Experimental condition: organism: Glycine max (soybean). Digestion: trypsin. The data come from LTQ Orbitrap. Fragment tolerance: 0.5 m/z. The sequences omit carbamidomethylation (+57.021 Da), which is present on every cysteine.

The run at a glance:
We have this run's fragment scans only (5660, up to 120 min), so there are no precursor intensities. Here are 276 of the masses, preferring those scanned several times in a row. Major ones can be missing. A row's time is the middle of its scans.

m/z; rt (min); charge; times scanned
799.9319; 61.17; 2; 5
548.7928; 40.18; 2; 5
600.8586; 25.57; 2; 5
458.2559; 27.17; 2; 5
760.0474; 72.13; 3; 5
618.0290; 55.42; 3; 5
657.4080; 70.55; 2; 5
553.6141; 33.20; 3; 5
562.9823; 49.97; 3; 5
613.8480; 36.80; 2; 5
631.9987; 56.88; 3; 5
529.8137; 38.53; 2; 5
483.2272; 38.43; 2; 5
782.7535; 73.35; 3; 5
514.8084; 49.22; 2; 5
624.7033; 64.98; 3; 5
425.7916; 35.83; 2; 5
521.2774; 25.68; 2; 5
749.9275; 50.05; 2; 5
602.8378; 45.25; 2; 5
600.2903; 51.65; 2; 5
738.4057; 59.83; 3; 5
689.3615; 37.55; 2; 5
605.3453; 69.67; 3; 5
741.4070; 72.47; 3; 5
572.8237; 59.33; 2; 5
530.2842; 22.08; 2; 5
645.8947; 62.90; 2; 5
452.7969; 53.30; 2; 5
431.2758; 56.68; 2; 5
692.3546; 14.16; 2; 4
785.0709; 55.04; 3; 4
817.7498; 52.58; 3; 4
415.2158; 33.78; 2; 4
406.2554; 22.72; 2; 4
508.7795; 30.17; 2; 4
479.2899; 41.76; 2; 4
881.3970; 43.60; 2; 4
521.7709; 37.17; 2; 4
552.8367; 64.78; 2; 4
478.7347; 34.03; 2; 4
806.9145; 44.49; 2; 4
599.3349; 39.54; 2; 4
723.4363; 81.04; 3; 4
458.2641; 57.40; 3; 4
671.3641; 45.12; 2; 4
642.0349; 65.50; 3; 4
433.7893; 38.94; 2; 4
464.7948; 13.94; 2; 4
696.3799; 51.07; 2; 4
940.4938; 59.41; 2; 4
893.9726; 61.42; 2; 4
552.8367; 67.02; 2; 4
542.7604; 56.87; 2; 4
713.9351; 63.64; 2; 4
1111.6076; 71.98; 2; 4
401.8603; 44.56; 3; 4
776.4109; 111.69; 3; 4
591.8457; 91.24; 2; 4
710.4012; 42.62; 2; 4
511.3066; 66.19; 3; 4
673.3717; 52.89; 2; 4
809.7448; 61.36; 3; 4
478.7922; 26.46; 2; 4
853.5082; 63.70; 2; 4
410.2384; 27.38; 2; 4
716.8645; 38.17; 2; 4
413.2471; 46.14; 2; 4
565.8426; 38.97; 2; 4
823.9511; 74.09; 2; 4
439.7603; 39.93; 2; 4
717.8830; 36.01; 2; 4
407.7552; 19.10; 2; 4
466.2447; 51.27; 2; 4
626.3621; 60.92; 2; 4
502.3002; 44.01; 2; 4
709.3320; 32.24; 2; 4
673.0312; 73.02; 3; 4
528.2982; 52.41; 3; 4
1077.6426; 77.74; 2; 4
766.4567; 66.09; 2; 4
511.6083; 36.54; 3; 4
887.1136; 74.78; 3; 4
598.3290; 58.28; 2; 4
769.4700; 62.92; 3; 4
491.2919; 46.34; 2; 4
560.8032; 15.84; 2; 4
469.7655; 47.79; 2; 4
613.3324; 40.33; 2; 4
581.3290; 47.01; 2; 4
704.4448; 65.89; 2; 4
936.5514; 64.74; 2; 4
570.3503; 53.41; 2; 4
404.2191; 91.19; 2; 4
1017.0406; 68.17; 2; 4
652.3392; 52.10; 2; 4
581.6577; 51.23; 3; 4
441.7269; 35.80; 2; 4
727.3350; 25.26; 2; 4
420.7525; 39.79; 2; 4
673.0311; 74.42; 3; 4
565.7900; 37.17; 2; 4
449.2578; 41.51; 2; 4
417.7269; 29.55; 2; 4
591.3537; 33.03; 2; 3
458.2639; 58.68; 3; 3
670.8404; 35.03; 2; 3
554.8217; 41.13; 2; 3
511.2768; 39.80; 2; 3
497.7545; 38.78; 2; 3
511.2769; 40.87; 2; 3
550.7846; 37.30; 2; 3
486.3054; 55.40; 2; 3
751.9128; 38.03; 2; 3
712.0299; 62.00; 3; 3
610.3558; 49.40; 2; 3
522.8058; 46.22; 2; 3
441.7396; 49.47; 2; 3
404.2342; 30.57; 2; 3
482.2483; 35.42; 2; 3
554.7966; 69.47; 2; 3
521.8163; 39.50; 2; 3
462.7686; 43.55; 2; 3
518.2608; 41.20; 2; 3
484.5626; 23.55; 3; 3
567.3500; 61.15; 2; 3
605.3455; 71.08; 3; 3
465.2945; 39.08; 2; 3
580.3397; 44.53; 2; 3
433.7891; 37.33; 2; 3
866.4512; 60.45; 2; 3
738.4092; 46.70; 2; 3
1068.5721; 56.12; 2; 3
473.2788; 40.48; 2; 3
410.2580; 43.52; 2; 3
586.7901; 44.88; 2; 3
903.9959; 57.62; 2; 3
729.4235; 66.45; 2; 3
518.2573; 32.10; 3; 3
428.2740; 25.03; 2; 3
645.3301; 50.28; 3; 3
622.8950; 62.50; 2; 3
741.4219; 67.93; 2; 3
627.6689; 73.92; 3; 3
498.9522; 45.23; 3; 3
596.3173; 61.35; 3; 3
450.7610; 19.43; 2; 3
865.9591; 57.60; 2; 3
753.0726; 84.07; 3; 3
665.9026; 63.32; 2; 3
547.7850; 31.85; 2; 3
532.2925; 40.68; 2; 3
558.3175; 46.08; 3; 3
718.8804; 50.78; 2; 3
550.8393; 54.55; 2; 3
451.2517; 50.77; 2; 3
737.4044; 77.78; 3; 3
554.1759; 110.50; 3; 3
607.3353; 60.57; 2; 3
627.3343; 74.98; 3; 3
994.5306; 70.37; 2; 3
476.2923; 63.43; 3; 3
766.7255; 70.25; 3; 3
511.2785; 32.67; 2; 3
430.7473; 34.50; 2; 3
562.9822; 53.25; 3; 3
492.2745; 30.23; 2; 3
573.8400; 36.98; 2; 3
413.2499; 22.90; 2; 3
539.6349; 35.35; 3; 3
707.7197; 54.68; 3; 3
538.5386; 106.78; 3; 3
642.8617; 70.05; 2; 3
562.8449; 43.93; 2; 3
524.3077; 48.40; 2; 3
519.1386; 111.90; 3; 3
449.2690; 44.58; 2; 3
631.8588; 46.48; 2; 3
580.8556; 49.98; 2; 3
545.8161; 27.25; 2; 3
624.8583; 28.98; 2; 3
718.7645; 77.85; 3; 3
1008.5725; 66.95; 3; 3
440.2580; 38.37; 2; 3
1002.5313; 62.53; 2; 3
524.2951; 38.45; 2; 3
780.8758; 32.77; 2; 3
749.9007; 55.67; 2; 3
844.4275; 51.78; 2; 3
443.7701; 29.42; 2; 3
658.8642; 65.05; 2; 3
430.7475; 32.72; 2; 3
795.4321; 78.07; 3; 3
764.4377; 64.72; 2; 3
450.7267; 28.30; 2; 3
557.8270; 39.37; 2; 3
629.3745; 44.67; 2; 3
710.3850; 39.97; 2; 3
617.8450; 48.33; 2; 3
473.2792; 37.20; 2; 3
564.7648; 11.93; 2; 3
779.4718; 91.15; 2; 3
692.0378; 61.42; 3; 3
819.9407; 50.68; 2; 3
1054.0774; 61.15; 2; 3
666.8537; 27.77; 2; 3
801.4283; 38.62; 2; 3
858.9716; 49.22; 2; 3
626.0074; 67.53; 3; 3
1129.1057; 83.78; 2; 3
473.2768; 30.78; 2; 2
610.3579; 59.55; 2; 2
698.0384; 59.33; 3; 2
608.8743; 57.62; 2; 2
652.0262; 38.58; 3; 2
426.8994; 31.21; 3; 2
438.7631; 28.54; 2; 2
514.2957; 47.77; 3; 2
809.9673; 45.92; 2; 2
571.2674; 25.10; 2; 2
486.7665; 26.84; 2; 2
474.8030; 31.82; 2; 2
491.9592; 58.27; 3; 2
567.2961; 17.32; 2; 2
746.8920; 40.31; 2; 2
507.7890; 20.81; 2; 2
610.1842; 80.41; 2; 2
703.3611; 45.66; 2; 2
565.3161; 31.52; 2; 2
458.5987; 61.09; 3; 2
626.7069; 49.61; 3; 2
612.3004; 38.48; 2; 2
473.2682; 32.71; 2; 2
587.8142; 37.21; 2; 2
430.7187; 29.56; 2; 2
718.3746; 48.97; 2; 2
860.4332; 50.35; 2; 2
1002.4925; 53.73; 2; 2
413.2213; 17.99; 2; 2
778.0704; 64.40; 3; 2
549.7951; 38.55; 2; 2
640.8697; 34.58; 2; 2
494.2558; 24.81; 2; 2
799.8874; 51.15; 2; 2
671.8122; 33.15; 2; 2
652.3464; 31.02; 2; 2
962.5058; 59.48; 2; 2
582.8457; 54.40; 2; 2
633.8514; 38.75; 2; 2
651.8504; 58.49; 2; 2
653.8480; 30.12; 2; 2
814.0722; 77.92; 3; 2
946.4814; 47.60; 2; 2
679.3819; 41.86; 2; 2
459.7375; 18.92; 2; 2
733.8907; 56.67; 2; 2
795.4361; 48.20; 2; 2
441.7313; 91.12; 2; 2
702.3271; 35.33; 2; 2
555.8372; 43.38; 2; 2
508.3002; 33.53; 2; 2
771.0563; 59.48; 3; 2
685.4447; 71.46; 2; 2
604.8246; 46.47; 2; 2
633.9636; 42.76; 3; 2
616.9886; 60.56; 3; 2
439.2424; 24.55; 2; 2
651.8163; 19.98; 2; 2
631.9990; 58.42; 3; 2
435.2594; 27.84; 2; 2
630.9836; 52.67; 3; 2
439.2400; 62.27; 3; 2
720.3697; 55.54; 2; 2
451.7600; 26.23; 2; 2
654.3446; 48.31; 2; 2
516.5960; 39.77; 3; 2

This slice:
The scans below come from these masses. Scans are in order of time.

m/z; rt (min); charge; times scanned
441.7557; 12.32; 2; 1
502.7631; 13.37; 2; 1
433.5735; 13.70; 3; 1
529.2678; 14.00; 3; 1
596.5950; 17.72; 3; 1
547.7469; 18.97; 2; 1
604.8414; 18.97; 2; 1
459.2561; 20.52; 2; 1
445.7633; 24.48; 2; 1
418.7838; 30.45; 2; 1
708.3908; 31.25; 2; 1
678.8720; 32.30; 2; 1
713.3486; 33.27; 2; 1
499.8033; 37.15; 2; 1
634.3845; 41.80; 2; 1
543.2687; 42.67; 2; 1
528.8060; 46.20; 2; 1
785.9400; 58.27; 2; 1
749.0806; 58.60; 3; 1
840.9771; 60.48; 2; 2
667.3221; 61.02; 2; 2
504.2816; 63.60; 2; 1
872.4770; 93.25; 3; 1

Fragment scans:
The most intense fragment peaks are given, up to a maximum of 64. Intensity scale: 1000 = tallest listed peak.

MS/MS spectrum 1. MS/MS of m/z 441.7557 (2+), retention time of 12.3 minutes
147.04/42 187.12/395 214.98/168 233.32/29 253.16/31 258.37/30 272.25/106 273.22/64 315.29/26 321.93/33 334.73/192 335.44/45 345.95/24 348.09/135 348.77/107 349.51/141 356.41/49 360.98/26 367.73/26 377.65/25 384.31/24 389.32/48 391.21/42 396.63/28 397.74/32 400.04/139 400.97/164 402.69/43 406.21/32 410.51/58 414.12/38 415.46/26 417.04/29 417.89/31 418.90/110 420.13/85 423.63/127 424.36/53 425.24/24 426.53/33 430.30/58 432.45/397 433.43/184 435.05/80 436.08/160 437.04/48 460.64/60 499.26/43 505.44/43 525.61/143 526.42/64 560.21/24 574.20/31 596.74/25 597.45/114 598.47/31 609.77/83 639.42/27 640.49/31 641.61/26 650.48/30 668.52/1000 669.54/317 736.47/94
Peak annotations:
| m/z | ion |
|---|---|
| 389.32 | y3 |
| 597.45 | y5 |
| 668.52 | y6 |
| 334.73 | y6(2+) |
| 736.47 | b7 |
| 650.48 | y6-18 |
| 187.12 | a2 |
| 432.45 | precursor-18(2+) |
| 598.47 | y5 isotope |
| 669.54 | y6 isotope |
Call: TIAHALEK
Confidence: very strong, 99%

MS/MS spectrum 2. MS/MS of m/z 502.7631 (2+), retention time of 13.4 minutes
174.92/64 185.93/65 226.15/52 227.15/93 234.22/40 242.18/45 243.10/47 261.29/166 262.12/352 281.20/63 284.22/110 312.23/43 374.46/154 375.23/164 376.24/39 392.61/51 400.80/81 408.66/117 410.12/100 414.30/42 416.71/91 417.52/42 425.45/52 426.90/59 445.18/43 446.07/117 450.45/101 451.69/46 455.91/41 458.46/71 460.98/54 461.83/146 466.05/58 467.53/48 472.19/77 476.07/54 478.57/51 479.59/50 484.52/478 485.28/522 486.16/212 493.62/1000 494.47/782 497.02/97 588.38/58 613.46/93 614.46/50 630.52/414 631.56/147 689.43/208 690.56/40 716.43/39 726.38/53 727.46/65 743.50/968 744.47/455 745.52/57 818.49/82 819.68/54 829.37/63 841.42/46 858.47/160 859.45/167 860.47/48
Peak annotations:
| m/z | ion |
|---|---|
| 261.29 | y2 |
| 374.46 | y3 |
| 630.52 | y5 |
| 743.50 | y6 |
| 262.12 | b2 |
| 375.23 | b3 |
| 858.47 | b7 |
| 485.28 | b4-18 |
| 727.46 | b6-17 |
| 841.42 | b7-17 |
| 234.22 | a2 |
| 716.43 | a6 |
| 613.46 | y5-17 or b5-18 |
| 493.62 | precursor-18(2+) |
| 376.24 | b3 isotope |
| 486.16 | b4-18 isotope |
| 631.56 | y5 isotope |
Call: TCIQQINK
Confidence: very strong, 98%

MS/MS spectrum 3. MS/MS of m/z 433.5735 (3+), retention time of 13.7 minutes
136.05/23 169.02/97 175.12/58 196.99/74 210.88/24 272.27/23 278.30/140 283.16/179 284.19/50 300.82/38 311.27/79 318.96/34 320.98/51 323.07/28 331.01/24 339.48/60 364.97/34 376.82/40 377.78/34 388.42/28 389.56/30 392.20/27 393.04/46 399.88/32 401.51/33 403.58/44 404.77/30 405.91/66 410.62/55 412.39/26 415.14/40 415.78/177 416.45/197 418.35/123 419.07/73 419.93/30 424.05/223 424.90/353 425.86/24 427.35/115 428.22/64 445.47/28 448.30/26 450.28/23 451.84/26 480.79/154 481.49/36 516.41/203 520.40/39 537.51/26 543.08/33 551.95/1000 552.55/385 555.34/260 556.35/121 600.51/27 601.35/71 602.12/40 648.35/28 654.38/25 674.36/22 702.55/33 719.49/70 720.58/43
Peak annotations:
| m/z | ion |
|---|---|
| 272.27 | y2 |
| 600.51 | y5 |
| 480.79 | y9(2+) |
| 516.41 | y10(2+) |
| 551.95 | y11(2+) |
Call: PVAAASSDSIKPR
Confidence: very strong, 99%

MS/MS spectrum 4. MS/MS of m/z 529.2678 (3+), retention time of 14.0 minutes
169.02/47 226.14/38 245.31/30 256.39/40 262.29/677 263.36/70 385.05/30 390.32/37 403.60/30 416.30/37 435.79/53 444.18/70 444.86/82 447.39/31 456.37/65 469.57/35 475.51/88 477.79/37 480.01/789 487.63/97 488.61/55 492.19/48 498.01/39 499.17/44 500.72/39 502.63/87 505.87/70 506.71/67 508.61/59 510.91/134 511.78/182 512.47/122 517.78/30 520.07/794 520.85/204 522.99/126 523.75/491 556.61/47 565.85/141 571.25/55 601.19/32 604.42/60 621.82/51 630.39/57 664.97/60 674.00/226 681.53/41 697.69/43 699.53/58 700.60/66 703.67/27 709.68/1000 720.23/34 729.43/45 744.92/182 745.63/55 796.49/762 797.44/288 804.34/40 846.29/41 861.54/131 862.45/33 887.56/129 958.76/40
Peak annotations: none made
Call: not identified

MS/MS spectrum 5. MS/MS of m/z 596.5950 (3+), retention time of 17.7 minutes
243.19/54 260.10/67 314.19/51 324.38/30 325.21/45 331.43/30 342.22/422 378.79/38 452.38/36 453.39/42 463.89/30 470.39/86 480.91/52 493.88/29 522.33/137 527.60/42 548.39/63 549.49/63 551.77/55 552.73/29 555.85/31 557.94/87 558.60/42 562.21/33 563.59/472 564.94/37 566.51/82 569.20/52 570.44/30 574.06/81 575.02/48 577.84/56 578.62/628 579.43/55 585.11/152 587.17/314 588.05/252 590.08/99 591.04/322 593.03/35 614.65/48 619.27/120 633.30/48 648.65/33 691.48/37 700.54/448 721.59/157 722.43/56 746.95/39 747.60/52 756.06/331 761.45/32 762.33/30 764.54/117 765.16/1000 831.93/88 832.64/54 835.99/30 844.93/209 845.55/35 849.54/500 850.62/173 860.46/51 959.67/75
Peak annotations:
| m/z | ion |
|---|---|
| 562.21 | y4 |
| 619.27 | y5 |
| 452.38 | y7(2+) |
| 480.91 | y8(2+) |
| 700.54 | y12(2+) |
| 765.16 | y13(2+) |
| 844.93 | y14(2+) |
| 563.59 | y14(3+) |
| 260.10 | b2 |
| 585.11 | b10(2+) |
| 587.17 | b5-17 |
| 756.06 | y6 or y13-18(2+) |
Call: VCESQSHGFHGLCNR
Confidence: very strong, 99%

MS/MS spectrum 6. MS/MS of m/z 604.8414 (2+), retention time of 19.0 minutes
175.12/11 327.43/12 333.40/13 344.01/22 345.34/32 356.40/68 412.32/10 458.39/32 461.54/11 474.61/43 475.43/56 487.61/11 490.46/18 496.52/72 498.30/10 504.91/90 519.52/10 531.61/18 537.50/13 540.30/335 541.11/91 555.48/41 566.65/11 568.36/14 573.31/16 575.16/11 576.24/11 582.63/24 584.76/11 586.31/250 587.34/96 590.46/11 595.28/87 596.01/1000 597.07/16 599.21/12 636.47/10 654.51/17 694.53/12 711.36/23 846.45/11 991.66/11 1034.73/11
Peak annotations:
| m/z | ion |
|---|---|
| 345.34 | y3 |
| 458.39 | y4 |
| 555.48 | y5 |
| 356.40 | y6(2+) |
| 504.91 | y9(2+) |
| 540.30 | y10(2+) |
| 596.01 | precursor-18(2+) |
Call: EAPAERPILGR
Confidence: very strong, 99%

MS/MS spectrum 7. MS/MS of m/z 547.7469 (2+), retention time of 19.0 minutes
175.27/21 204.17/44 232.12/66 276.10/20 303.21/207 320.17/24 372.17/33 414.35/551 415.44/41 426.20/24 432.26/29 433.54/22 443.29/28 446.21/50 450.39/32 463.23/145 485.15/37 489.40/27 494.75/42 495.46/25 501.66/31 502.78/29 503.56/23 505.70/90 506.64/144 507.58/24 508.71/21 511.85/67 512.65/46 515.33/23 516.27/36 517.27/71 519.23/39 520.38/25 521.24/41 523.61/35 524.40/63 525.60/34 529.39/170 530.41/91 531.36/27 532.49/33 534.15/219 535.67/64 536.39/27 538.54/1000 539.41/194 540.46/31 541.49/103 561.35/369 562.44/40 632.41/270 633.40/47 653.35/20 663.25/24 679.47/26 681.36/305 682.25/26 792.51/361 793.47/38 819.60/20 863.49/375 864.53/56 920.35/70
Peak annotations:
| m/z | ion |
|---|---|
| 175.27 | y1 |
| 414.35 | y4 |
| 561.35 | y5 |
| 632.41 | y6 |
| 792.51 | y7 |
| 863.49 | y8 |
| 232.12 | b2 |
| 303.21 | b3 |
| 463.23 | b4 |
| 534.15 | b5 |
| 681.36 | b6 |
| 920.35 | b9 |
| 516.27 | b5-18 |
| 663.25 | b6-18 |
| 204.17 | a2 |
| 653.35 | a6 |
| 538.54 | precursor-18(2+) |
| 415.44 | y4 isotope |
| 562.44 | y5 isotope |
| 633.40 | y6 isotope |
| 682.25 | b6 isotope |
| 793.47 | y7 isotope |
| 864.53 | y8 isotope |
Call: CAACAFPAAR
Confidence: very strong, 99%

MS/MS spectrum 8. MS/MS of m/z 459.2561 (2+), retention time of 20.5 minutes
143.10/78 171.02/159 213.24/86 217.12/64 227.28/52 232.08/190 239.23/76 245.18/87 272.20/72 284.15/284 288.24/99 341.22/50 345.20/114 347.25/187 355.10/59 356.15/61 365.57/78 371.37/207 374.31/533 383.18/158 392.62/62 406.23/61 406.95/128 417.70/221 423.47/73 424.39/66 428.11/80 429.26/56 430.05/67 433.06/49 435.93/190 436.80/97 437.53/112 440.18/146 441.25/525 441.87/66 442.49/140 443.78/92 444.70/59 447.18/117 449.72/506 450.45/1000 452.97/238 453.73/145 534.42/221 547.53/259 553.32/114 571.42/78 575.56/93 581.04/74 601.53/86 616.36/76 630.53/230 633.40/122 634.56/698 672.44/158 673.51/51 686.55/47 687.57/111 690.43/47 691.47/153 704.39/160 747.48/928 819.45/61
Peak annotations:
| m/z | ion |
|---|---|
| 232.08 | y2 |
| 347.25 | y3 |
| 547.53 | y5 |
| 634.56 | y6 |
| 747.48 | y7 |
| 374.31 | y7(2+) |
| 171.02 | b2 |
| 284.15 | b3 |
| 371.37 | b4 |
| 571.42 | b6 |
| 686.55 | b7 |
| 616.36 | y6-18 |
| 440.18 | b5-18 |
| 553.32 | b6-18 |
| 143.10 | a2 |
| 450.45 | precursor-18(2+) |
Call: AVISSIDGR
Confidence: very strong, 99%

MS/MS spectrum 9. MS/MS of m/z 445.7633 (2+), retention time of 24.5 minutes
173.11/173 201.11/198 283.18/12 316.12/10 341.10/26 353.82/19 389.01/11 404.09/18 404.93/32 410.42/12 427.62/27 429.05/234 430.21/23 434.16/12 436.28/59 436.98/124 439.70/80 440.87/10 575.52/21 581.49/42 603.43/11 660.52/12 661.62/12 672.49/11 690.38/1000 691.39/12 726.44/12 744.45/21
Peak annotations:
| m/z | ion |
|---|---|
| 575.52 | y5 |
| 690.38 | y6 |
| 201.11 | b2 |
| 744.45 | b7 |
| 173.11 | a2 |
| 436.98 | precursor-18(2+) |
| 691.39 | y6 isotope |
Call: TVDTTLLK
Confidence: moderate, 65%

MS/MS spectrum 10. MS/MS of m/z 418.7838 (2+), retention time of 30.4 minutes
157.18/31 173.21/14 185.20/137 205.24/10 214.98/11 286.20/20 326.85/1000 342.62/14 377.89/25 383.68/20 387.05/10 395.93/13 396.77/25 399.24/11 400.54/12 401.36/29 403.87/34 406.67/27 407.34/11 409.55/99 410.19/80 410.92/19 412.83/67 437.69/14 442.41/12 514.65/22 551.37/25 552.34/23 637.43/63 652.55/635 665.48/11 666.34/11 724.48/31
Peak annotations: none made
Call: none found

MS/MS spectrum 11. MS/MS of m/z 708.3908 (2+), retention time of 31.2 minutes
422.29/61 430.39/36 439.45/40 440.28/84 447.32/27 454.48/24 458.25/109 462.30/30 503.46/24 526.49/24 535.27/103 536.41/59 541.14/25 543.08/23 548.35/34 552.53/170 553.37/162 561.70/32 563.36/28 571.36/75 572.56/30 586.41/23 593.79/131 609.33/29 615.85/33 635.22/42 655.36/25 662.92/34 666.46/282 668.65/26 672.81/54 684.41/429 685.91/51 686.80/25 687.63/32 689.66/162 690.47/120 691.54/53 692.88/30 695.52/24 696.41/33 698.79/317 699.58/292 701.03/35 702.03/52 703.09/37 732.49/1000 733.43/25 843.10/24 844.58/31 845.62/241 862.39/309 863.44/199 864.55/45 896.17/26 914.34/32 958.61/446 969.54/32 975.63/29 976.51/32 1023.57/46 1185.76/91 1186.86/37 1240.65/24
Peak annotations:
| m/z | ion |
|---|---|
| 447.32 | y4 |
| 548.35 | y5 |
| 732.49 | y7 |
| 845.62 | y8 |
| 958.61 | y9 |
| 1185.76 | y12 |
| 593.79 | y12(2+) |
| 458.25 | b5 |
| 571.36 | b6 |
| 684.41 | b7 |
| 969.54 | b10 |
| 440.28 | b5-18 |
| 666.46 | b7-18 |
| 572.56 | b6 isotope |
| 733.43 | y7 isotope |
| 1186.86 | y12 isotope |
Call: TEGGILLPSTAQTK
Confidence: very strong, 99%

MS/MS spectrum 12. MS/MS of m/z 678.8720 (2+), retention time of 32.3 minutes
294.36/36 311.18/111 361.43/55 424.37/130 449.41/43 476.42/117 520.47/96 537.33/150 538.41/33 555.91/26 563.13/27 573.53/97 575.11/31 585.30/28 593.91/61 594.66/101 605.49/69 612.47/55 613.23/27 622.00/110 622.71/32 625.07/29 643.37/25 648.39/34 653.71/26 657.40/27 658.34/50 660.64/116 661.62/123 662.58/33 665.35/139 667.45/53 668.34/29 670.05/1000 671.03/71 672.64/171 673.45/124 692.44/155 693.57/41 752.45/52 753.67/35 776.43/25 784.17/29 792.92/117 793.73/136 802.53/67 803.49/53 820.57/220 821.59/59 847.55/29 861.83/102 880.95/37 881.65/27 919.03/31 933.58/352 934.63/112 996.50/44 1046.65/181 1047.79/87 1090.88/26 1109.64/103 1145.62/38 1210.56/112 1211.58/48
Peak annotations:
| m/z | ion |
|---|---|
| 361.43 | y3 |
| 476.42 | y4 |
| 605.49 | y5 |
| 692.44 | y6 |
| 820.57 | y7 |
| 933.58 | y8 |
| 1046.65 | y9 |
| 1145.62 | y10 |
| 573.53 | y10(2+) |
| 622.00 | y11(2+) |
| 311.18 | b3 |
| 424.37 | b4 |
| 537.33 | b5 |
| 665.35 | b6 |
| 752.45 | b7 |
| 881.65 | b8 |
| 996.50 | b9 |
| 1109.64 | b10 |
| 1210.56 | b11 |
| 802.53 | y7-18 |
| 294.36 | b3-17 |
| 520.47 | b5-17 |
| 648.39 | b6-17 |
| 670.05 | precursor-18(2+) |
| 538.41 | b5 isotope |
| 693.57 | y6 isotope |
| 821.59 | y7 isotope |
| 934.63 | y8 isotope |
| 1047.79 | y9 isotope |
| 1211.58 | b11 isotope |
Call: NPVILQSEDLTK
Confidence: very strong, 99%

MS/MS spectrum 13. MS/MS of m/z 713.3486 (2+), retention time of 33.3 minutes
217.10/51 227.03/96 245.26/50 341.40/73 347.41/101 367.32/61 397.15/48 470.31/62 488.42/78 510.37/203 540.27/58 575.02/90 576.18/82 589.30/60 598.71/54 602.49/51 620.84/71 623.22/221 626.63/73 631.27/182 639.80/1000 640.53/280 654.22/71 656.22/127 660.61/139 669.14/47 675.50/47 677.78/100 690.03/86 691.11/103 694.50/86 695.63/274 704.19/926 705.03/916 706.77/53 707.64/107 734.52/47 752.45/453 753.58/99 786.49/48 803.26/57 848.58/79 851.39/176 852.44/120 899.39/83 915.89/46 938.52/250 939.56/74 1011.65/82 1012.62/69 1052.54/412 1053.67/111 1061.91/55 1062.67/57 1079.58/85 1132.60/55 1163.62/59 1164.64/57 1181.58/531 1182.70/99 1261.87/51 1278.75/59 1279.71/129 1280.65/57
Peak annotations:
| m/z | ion |
|---|---|
| 347.41 | y3 |
| 510.37 | y4 |
| 623.22 | y5 |
| 752.45 | y6 |
| 851.39 | y7 |
| 938.52 | y8 |
| 1052.54 | y9 |
| 1181.58 | y10 |
| 1278.75 | y11 |
| 639.80 | y11(2+) |
| 245.26 | b2 |
| 488.42 | b4 |
| 803.26 | b7 |
| 1079.58 | b9 |
| 1279.71 | b11 |
| 734.52 | y6-18 |
| 1163.62 | y10-18 |
| 227.03 | b2-18 |
| 470.31 | b4-18 |
| 656.22 | b6-18 |
| 786.49 | b7-17 |
| 899.39 | b8-17 |
| 1062.67 | b9-17 |
| 1132.60 | b10-18 |
| 217.10 | a2 |
| 704.19 | precursor-18(2+) |
| 753.58 | y6 isotope |
| 852.44 | y7 isotope |
| 939.56 | y8 isotope |
| 1053.67 | y9 isotope |
| 1182.70 | y10 isotope |
| 1280.65 | b11 isotope |
Call: FPENSVELYAEK
Confidence: strong, 85%
Competing matches: FPQDSVELYAEK [very weak, 15%]

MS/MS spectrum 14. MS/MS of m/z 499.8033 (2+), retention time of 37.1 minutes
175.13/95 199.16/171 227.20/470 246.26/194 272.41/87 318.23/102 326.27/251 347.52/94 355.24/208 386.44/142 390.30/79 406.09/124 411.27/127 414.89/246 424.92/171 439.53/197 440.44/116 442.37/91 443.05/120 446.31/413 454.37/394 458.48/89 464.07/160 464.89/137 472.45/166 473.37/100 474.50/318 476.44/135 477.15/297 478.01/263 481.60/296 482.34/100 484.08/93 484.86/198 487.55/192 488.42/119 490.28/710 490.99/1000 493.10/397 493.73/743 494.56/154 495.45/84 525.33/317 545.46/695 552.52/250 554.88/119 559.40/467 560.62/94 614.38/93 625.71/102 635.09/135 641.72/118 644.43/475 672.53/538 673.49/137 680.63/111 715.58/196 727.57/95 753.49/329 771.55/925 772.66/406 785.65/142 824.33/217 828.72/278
Peak annotations:
| m/z | ion |
|---|---|
| 175.13 | y1 |
| 246.26 | y2 |
| 474.50 | y4 |
| 545.46 | y5 |
| 644.43 | y6 |
| 715.58 | y7 |
| 828.72 | y8 |
| 414.89 | y8(2+) |
| 355.24 | b4 |
| 454.37 | b5 |
| 525.33 | b6 |
| 753.49 | b8 |
| 490.99 | precursor-18(2+) |
Call: AVLAVADLAR
Confidence: very strong, 99%

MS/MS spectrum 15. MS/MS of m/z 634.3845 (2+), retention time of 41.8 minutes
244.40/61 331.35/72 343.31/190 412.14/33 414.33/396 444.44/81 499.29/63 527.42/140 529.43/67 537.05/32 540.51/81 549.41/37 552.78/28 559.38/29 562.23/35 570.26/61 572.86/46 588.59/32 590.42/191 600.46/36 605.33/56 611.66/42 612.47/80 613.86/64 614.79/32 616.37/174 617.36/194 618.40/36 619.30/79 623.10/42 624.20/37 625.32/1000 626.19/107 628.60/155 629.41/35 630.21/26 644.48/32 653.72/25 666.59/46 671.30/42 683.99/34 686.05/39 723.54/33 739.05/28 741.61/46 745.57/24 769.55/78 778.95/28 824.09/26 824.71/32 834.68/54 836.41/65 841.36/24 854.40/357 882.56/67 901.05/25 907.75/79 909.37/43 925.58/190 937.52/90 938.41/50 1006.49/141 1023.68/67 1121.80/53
Peak annotations:
| m/z | ion |
|---|---|
| 343.31 | y3 |
| 414.33 | y4 |
| 527.42 | y5 |
| 769.55 | y7 |
| 882.56 | y8 |
| 549.41 | y10(2+) |
| 499.29 | b5 |
| 741.61 | b7 |
| 854.40 | b8 |
| 925.58 | b9 |
| 1121.80 | b11 |
| 540.51 | y10-18(2+) |
| 723.54 | b7-18 |
| 625.32 | precursor-18(2+) |
Call: LGSQIEILAPVK
Confidence: very strong, 99%

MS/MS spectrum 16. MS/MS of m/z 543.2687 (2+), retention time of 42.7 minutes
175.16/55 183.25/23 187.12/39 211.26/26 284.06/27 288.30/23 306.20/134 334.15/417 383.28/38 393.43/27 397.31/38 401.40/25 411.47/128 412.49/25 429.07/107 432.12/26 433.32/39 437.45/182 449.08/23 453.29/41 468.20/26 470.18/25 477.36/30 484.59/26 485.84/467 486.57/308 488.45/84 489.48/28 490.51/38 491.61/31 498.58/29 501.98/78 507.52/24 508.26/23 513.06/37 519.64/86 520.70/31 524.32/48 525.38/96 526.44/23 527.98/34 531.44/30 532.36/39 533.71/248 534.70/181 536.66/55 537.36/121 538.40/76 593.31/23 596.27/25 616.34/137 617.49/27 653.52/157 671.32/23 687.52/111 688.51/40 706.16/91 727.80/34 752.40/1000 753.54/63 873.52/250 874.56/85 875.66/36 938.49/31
Peak annotations:
| m/z | ion |
|---|---|
| 653.52 | y5 |
| 752.40 | y6 |
| 938.49 | y7 |
| 334.15 | b2 |
| 433.32 | b3 |
| 306.20 | a2 |
| 753.54 | y6 isotope |
Call: FWVDYIDK
Confidence: strong, 90%

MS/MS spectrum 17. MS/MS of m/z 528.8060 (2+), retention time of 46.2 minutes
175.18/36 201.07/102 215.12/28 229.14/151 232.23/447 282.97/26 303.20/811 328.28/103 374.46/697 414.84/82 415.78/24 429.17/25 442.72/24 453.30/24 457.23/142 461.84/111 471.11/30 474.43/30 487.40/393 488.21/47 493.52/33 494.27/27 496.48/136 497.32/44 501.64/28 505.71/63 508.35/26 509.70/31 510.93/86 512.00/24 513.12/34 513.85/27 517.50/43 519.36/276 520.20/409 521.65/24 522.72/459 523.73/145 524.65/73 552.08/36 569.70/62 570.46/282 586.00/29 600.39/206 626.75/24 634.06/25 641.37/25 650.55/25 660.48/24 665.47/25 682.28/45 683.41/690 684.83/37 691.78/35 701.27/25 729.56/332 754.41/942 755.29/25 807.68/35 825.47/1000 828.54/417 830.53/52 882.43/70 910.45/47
Peak annotations:
| m/z | ion |
|---|---|
| 175.18 | y1 |
| 232.23 | y2 |
| 303.20 | y3 |
| 487.40 | y5 |
| 600.39 | y6 |
| 729.56 | y7 |
| 828.54 | y8 |
| 414.84 | y8(2+) |
| 229.14 | b2 |
| 328.28 | b3 |
| 457.23 | b4 |
| 570.46 | b5 |
| 683.41 | b6 |
| 754.41 | b7 |
| 825.47 | b8 |
| 882.43 | b9 |
| 215.12 | y2-17 |
| 665.47 | b6-18 |
| 201.07 | a2 |
| 429.17 | a4 |
| 520.20 | precursor-18(2+) |
| 488.21 | y5 isotope |
| 755.29 | b7 isotope |
Call: DIVELIAAGR
Confidence: very strong, 99%

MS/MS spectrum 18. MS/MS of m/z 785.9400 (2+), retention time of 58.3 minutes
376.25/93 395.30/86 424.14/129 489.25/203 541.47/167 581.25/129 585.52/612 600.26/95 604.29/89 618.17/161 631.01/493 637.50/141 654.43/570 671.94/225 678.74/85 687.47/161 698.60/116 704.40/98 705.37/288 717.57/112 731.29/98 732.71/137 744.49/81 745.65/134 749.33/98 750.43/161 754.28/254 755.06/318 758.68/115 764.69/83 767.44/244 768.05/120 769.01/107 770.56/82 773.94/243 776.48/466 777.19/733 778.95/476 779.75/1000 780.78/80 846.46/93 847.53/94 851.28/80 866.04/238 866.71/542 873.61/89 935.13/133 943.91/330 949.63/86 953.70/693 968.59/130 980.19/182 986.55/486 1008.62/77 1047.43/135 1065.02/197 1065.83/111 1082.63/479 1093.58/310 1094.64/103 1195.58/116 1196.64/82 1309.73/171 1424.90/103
Peak annotations:
| m/z | ion |
|---|---|
| 585.52 | y5 |
| 698.60 | y6 |
| 866.71 | y8 |
| 953.70 | y9 |
| 1082.63 | y10 |
| 1195.58 | y11 |
| 671.94 | y12(2+) |
| 376.25 | b3 |
| 489.25 | b4 |
| 705.37 | b6 |
| 873.61 | b8 |
| 986.55 | b9 |
| 1309.73 | b12 |
| 1424.90 | b13 |
| 600.26 | b5-18 |
| 968.59 | b9-18 |
| 777.19 | precursor-18(2+) |
Call: IDFIESPALPILDK
Confidence: very strong, 99%

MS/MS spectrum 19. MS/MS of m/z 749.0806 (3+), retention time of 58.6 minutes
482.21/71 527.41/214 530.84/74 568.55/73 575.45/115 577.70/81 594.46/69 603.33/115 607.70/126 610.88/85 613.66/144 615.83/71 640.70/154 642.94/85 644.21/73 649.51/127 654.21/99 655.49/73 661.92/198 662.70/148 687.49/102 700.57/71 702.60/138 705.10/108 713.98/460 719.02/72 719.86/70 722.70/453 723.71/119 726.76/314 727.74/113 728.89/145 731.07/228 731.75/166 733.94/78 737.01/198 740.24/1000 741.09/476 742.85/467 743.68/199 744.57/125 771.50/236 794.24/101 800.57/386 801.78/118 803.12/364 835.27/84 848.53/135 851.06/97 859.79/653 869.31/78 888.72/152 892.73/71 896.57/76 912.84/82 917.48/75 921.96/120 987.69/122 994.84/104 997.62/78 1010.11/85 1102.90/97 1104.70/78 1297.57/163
Peak annotations:
| m/z | ion |
|---|---|
| 575.45 | y5 |
| 800.57 | y7 |
| 803.12 | y15(2+) |
| 859.79 | y16(2+) |
| 527.41 | b5 |
| 577.70 | b11(2+) |
| 649.51 | b13(2+) |
| 722.70 | b14(2+) |
| 771.50 | b15(2+) |
| 921.96 | b18(2+) |
| 568.55 | b11-18(2+) |
| 713.98 | b14-18(2+) |
| 640.70 | b13-18(2+) or b6 |
| 742.85 | precursor-18(3+) |
Call: LNLSVLPTTTIGSFPQTADLR via the M+1 peak
Confidence: weak, 55%

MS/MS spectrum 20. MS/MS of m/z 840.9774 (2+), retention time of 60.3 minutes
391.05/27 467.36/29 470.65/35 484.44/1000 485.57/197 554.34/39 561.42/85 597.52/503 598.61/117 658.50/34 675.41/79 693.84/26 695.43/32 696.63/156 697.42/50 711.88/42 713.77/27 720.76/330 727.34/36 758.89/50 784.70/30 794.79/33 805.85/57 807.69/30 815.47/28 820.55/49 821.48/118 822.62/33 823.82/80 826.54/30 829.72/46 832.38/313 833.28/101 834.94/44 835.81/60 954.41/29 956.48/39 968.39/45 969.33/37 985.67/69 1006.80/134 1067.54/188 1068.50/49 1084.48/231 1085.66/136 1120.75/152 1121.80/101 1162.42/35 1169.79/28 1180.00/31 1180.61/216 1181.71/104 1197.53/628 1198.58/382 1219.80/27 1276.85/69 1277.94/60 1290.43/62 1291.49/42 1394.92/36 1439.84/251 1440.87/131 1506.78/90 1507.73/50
Peak annotations:
| m/z | ion |
|---|---|
| 484.44 | y4 |
| 597.52 | y5 |
| 696.63 | y6 |
| 1006.80 | y8 |
| 1120.75 | y9 |
| 1219.80 | y10 |
| 1439.84 | y12 |
| 720.76 | y12(2+) |
| 784.70 | y13(2+) |
| 561.42 | b5 |
| 675.41 | b6 |
| 985.67 | b8 |
| 1084.48 | b9 |
| 1197.53 | b10 |
| 1506.78 | b13 |
| 467.36 | y4-17 |
| 826.54 | y7-17 |
| 658.50 | b6-17 |
| 820.55 | b7-18 |
| 821.48 | b7-17 |
| 1067.54 | b9-17 |
| 1180.61 | b10-17 |
| 1169.79 | a10 |
| 832.38 | precursor-18(2+) |
| 485.57 | y4 isotope |
| 598.61 | y5 isotope |
| 822.62 | b7-17 isotope |
| 1068.50 | b9-17 isotope |
| 1085.66 | b9 isotope |
| 1121.80 | y9 isotope |
| 1181.71 | b10-17 isotope |
| 1198.58 | b10 isotope |
| 1440.87 | y12 isotope |
| 1507.73 | b13 isotope |
Call: LQYGVNYFVLPVIR
Confidence: very strong, 99%

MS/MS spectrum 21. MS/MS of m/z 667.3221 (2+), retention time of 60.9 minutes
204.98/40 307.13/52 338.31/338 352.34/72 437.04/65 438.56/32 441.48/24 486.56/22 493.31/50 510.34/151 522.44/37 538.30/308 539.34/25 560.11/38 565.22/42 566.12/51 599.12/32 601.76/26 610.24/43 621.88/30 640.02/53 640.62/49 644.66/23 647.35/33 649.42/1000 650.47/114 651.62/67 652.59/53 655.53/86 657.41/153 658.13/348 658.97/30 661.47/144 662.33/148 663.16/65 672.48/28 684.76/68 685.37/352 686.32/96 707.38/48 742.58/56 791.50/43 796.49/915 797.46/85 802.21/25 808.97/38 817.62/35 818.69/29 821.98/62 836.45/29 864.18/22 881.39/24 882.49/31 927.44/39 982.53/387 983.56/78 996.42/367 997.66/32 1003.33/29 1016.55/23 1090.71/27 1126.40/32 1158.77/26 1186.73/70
Peak annotations:
| m/z | ion |
|---|---|
| 338.31 | y2 |
| 649.42 | y5 |
| 796.49 | y6 |
| 982.53 | y7 |
| 1186.73 | y9 |
| 352.34 | b3 |
| 538.30 | b4 |
| 685.37 | b5 |
| 996.42 | b8 |
| 510.34 | a4 |
| 657.41 | a5 |
| 658.13 | precursor-18(2+) |
| 539.34 | b4 isotope |
| 650.47 | y5 isotope |
| 686.32 | b5 isotope |
| 797.46 | y6 isotope |
| 983.56 | y7 isotope |
Call: FGFWFPVDYR
Confidence: very strong, 99%

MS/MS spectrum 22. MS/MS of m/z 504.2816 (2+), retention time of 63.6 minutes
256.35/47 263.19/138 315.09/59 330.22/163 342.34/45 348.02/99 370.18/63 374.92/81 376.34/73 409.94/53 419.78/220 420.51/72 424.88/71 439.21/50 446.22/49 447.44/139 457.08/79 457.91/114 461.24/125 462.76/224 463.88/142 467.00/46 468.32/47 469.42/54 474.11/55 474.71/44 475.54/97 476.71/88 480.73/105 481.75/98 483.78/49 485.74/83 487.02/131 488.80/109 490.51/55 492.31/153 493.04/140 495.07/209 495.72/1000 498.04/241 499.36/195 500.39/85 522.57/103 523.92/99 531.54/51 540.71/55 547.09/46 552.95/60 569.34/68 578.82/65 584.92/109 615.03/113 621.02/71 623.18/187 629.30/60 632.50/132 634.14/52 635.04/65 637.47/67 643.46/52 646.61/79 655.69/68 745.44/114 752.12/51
Peak annotations:
| m/z | ion |
|---|---|
| 263.19 | y2 |
| 376.34 | y3 |
| 461.24 | b4 |
| 632.50 | b6 |
| 745.44 | b7 |
| 495.72 | precursor-18(2+) |
Call: TLFVGNLPF
Confidence: very strong, 98%

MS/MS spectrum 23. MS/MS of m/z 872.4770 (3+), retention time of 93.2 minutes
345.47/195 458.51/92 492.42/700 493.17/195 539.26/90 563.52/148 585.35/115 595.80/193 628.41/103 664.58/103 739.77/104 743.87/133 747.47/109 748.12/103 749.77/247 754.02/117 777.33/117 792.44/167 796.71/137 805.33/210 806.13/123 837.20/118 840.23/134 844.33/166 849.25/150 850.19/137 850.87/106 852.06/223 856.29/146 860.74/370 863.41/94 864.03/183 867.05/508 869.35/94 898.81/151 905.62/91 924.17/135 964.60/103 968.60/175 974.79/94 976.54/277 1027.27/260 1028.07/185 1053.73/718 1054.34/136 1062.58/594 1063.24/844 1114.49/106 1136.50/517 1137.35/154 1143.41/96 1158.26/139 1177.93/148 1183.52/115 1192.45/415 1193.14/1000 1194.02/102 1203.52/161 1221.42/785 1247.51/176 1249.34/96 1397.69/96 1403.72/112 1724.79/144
Peak annotations:
| m/z | ion |
|---|---|
| 345.47 | y3 |
| 492.42 | y4 |
| 563.52 | y5 |
| 664.58 | y6 |
| 777.33 | y7 |
| 924.17 | y18(2+) |
| 974.79 | y19(2+) |
| 1053.73 | b12 |
| 863.41 | b19(2+) |
| 976.54 | b21(2+) |
| 1027.27 | b22(2+) |
| 1062.58 | b23(2+) |
| 1136.50 | b24(2+) |
| 1193.14 | b25(2+) |
| 1221.42 | b26(2+) |
| 796.71 | b18-18(2+) |
Call: GNVGGLIGTGLNVVGSTLDNLTAFLGR
Confidence: strong, 90%

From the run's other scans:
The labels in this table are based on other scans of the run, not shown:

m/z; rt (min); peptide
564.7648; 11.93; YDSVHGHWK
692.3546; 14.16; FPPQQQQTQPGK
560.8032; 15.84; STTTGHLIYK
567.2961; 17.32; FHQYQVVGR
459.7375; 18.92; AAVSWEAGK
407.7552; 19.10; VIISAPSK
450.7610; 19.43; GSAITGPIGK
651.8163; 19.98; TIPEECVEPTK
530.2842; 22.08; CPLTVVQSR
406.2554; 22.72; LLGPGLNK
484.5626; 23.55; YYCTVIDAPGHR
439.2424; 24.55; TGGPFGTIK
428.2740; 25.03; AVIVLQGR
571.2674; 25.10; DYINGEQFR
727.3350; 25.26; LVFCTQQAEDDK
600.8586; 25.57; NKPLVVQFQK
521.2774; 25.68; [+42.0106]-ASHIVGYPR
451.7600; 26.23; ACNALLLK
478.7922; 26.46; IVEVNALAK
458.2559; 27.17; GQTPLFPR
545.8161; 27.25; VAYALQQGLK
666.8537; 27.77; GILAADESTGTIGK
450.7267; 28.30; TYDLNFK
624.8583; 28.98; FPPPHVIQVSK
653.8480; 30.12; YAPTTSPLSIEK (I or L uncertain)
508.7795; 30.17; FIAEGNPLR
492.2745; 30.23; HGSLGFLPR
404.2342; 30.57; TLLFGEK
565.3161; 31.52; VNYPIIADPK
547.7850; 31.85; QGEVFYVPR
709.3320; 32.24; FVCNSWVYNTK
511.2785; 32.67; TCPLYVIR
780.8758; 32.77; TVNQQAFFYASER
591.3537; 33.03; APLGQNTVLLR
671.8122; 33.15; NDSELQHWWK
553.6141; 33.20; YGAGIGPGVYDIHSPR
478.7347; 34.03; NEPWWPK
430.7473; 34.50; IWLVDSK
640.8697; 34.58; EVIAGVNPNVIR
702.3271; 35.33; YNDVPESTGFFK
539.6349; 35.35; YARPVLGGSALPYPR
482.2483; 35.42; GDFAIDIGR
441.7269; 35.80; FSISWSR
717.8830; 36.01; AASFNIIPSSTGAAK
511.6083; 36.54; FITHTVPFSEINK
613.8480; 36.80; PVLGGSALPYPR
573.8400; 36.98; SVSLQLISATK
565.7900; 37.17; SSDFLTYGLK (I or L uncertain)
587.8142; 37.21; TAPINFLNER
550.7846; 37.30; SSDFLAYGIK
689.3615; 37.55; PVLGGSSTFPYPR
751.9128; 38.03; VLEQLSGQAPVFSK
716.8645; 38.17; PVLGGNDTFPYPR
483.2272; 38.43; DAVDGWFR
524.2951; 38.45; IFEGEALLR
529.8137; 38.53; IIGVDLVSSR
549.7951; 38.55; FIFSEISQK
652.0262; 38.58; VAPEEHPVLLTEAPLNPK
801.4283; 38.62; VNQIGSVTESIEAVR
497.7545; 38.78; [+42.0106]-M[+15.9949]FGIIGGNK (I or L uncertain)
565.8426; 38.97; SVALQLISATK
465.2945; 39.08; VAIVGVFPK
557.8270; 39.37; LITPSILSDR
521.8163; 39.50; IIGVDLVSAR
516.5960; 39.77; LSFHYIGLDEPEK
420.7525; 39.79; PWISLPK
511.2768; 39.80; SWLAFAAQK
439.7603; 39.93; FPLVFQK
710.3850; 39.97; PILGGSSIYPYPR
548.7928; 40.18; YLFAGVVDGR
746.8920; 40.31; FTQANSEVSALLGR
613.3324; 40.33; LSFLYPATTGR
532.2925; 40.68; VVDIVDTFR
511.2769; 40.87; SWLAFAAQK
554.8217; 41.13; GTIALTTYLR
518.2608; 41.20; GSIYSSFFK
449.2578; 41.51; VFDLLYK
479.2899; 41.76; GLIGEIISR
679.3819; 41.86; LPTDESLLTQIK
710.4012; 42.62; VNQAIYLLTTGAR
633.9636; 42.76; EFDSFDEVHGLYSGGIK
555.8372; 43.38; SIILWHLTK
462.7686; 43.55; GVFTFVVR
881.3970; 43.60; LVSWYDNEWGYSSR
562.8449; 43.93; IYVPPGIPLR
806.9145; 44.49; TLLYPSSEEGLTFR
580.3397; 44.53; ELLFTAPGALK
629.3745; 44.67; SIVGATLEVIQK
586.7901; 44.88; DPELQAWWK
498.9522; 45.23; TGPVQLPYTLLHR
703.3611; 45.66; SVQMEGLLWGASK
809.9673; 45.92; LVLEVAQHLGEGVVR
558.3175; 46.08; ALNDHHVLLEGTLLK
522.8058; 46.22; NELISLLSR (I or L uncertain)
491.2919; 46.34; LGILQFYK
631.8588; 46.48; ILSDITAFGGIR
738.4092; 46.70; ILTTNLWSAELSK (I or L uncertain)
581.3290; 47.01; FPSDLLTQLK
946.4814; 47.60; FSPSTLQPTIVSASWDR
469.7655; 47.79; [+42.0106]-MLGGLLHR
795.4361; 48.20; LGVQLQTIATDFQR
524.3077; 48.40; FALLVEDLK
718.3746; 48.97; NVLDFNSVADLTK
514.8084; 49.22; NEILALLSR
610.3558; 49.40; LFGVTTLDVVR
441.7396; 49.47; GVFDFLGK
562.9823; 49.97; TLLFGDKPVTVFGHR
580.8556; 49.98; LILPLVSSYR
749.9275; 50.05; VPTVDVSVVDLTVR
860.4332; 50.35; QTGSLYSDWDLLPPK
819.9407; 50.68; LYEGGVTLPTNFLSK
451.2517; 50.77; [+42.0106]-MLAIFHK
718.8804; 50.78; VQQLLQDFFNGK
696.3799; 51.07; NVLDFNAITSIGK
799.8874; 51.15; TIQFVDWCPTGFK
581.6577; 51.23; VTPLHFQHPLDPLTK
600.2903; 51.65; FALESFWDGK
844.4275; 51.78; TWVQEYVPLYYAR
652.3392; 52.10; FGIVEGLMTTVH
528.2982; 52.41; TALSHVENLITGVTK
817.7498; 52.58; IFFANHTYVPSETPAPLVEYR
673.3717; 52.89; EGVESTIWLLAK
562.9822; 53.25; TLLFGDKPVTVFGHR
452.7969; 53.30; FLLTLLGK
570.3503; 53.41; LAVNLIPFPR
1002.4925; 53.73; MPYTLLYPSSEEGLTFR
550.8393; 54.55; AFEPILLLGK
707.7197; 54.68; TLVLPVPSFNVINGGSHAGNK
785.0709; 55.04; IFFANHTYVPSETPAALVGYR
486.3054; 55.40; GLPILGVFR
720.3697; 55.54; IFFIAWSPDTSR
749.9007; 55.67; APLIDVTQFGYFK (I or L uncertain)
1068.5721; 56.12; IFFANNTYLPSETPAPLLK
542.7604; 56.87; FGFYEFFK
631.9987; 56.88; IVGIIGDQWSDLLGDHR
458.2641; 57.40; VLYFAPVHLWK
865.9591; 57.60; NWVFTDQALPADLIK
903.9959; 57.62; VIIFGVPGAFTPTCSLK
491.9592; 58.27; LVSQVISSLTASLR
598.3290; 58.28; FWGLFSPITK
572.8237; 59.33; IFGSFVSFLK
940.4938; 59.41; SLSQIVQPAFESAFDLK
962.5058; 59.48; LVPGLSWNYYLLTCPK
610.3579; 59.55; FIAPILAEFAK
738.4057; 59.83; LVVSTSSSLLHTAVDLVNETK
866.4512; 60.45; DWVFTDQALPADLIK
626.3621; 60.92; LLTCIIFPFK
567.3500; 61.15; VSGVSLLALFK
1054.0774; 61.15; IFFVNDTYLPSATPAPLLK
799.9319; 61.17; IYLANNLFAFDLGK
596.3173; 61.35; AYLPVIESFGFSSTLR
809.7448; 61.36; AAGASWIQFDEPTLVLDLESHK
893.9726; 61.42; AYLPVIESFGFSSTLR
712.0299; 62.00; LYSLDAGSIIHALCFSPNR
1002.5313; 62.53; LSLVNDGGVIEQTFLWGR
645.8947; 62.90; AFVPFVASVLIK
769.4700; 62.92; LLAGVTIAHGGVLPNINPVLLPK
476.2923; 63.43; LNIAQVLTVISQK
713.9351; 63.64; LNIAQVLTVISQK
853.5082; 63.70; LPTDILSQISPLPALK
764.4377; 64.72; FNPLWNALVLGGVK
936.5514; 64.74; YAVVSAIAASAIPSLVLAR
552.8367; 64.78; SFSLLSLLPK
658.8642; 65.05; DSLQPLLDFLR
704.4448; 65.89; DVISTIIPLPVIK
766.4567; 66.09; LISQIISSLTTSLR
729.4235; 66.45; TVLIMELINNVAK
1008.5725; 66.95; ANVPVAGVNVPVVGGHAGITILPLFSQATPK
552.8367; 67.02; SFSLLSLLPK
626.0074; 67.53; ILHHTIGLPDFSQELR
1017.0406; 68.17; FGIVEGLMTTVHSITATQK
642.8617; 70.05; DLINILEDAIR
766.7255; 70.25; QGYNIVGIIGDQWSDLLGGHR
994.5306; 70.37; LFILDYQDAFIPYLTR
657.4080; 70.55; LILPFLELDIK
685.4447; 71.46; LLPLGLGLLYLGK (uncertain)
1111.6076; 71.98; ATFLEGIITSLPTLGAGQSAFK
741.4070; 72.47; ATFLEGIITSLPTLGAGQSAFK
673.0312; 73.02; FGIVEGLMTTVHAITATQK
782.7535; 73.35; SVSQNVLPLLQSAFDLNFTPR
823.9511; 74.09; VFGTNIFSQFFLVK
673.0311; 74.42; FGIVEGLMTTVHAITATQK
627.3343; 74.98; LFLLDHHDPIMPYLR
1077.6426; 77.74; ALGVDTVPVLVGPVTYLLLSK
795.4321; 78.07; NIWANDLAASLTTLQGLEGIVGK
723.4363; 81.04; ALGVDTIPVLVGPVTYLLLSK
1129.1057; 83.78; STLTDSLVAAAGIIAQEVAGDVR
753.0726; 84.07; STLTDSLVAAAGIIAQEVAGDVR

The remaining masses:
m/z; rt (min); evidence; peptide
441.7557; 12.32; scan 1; TIAHALEK
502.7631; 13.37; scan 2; TCIQQINK
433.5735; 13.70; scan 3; PVAAASSDSIKPR
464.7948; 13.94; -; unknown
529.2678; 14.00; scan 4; unknown
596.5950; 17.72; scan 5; VCESQSHGFHGLCNR
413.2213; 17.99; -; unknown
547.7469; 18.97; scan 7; CAACAFPAAR
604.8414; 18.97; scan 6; EAPAERPILGR
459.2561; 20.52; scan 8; AVISSIDGR
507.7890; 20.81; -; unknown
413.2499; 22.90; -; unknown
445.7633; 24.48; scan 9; TVDTTLLK (uncertain)
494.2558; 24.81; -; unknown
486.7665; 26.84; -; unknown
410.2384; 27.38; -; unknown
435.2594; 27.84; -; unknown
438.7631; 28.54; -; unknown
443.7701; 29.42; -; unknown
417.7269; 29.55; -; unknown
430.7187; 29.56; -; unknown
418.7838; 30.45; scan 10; unknown
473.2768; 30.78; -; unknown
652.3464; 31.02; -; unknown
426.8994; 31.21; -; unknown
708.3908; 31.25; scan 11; TEGGILLPSTAQTK
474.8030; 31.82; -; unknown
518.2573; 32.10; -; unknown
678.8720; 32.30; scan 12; NPVILQSEDLTK
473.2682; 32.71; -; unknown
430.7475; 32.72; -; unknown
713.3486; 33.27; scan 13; FPENSVELYAEK
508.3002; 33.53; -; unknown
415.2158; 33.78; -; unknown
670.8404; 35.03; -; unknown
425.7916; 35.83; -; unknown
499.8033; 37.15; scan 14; AVLAVADLAR
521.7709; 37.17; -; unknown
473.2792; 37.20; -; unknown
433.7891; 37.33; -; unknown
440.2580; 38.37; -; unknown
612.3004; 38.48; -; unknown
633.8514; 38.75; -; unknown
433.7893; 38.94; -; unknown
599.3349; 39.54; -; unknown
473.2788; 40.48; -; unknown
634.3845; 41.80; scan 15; LGSQIEILAPVK
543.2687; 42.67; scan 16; FWVDYIDK
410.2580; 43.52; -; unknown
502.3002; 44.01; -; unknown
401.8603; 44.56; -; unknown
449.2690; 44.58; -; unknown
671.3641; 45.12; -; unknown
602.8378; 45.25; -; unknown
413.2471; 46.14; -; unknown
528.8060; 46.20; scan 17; DIVELIAAGR
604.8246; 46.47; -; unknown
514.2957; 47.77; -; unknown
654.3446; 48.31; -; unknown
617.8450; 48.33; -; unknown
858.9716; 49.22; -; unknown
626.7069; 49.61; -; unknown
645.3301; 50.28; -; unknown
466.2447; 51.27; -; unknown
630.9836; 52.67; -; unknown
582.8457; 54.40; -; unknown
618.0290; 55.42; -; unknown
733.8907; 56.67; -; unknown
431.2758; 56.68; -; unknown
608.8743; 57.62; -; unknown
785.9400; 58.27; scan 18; IDFIESPALPILDK
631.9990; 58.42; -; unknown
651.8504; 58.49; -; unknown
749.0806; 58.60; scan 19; LNLSVLPTTTIGSFPQTADLR via the M+1 peak (uncertain)
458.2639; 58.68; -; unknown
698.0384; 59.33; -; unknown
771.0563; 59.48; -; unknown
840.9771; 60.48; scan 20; LQYGVNYFVLPVIR
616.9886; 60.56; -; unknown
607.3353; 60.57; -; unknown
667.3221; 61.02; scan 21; FGFWFPVDYR
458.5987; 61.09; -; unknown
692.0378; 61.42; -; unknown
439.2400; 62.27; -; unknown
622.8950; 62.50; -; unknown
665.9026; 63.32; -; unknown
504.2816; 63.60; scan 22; TLFVGNLPF
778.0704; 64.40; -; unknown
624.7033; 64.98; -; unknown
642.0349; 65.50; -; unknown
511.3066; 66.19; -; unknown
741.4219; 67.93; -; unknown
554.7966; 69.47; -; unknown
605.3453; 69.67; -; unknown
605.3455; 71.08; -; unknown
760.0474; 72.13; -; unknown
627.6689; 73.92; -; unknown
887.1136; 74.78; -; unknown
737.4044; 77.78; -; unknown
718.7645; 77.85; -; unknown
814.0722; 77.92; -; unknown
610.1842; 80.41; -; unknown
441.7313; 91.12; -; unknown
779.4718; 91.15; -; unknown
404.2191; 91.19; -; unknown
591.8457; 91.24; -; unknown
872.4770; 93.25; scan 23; GNVGGLIGTGLNVVGSTLDNLTAFLGR
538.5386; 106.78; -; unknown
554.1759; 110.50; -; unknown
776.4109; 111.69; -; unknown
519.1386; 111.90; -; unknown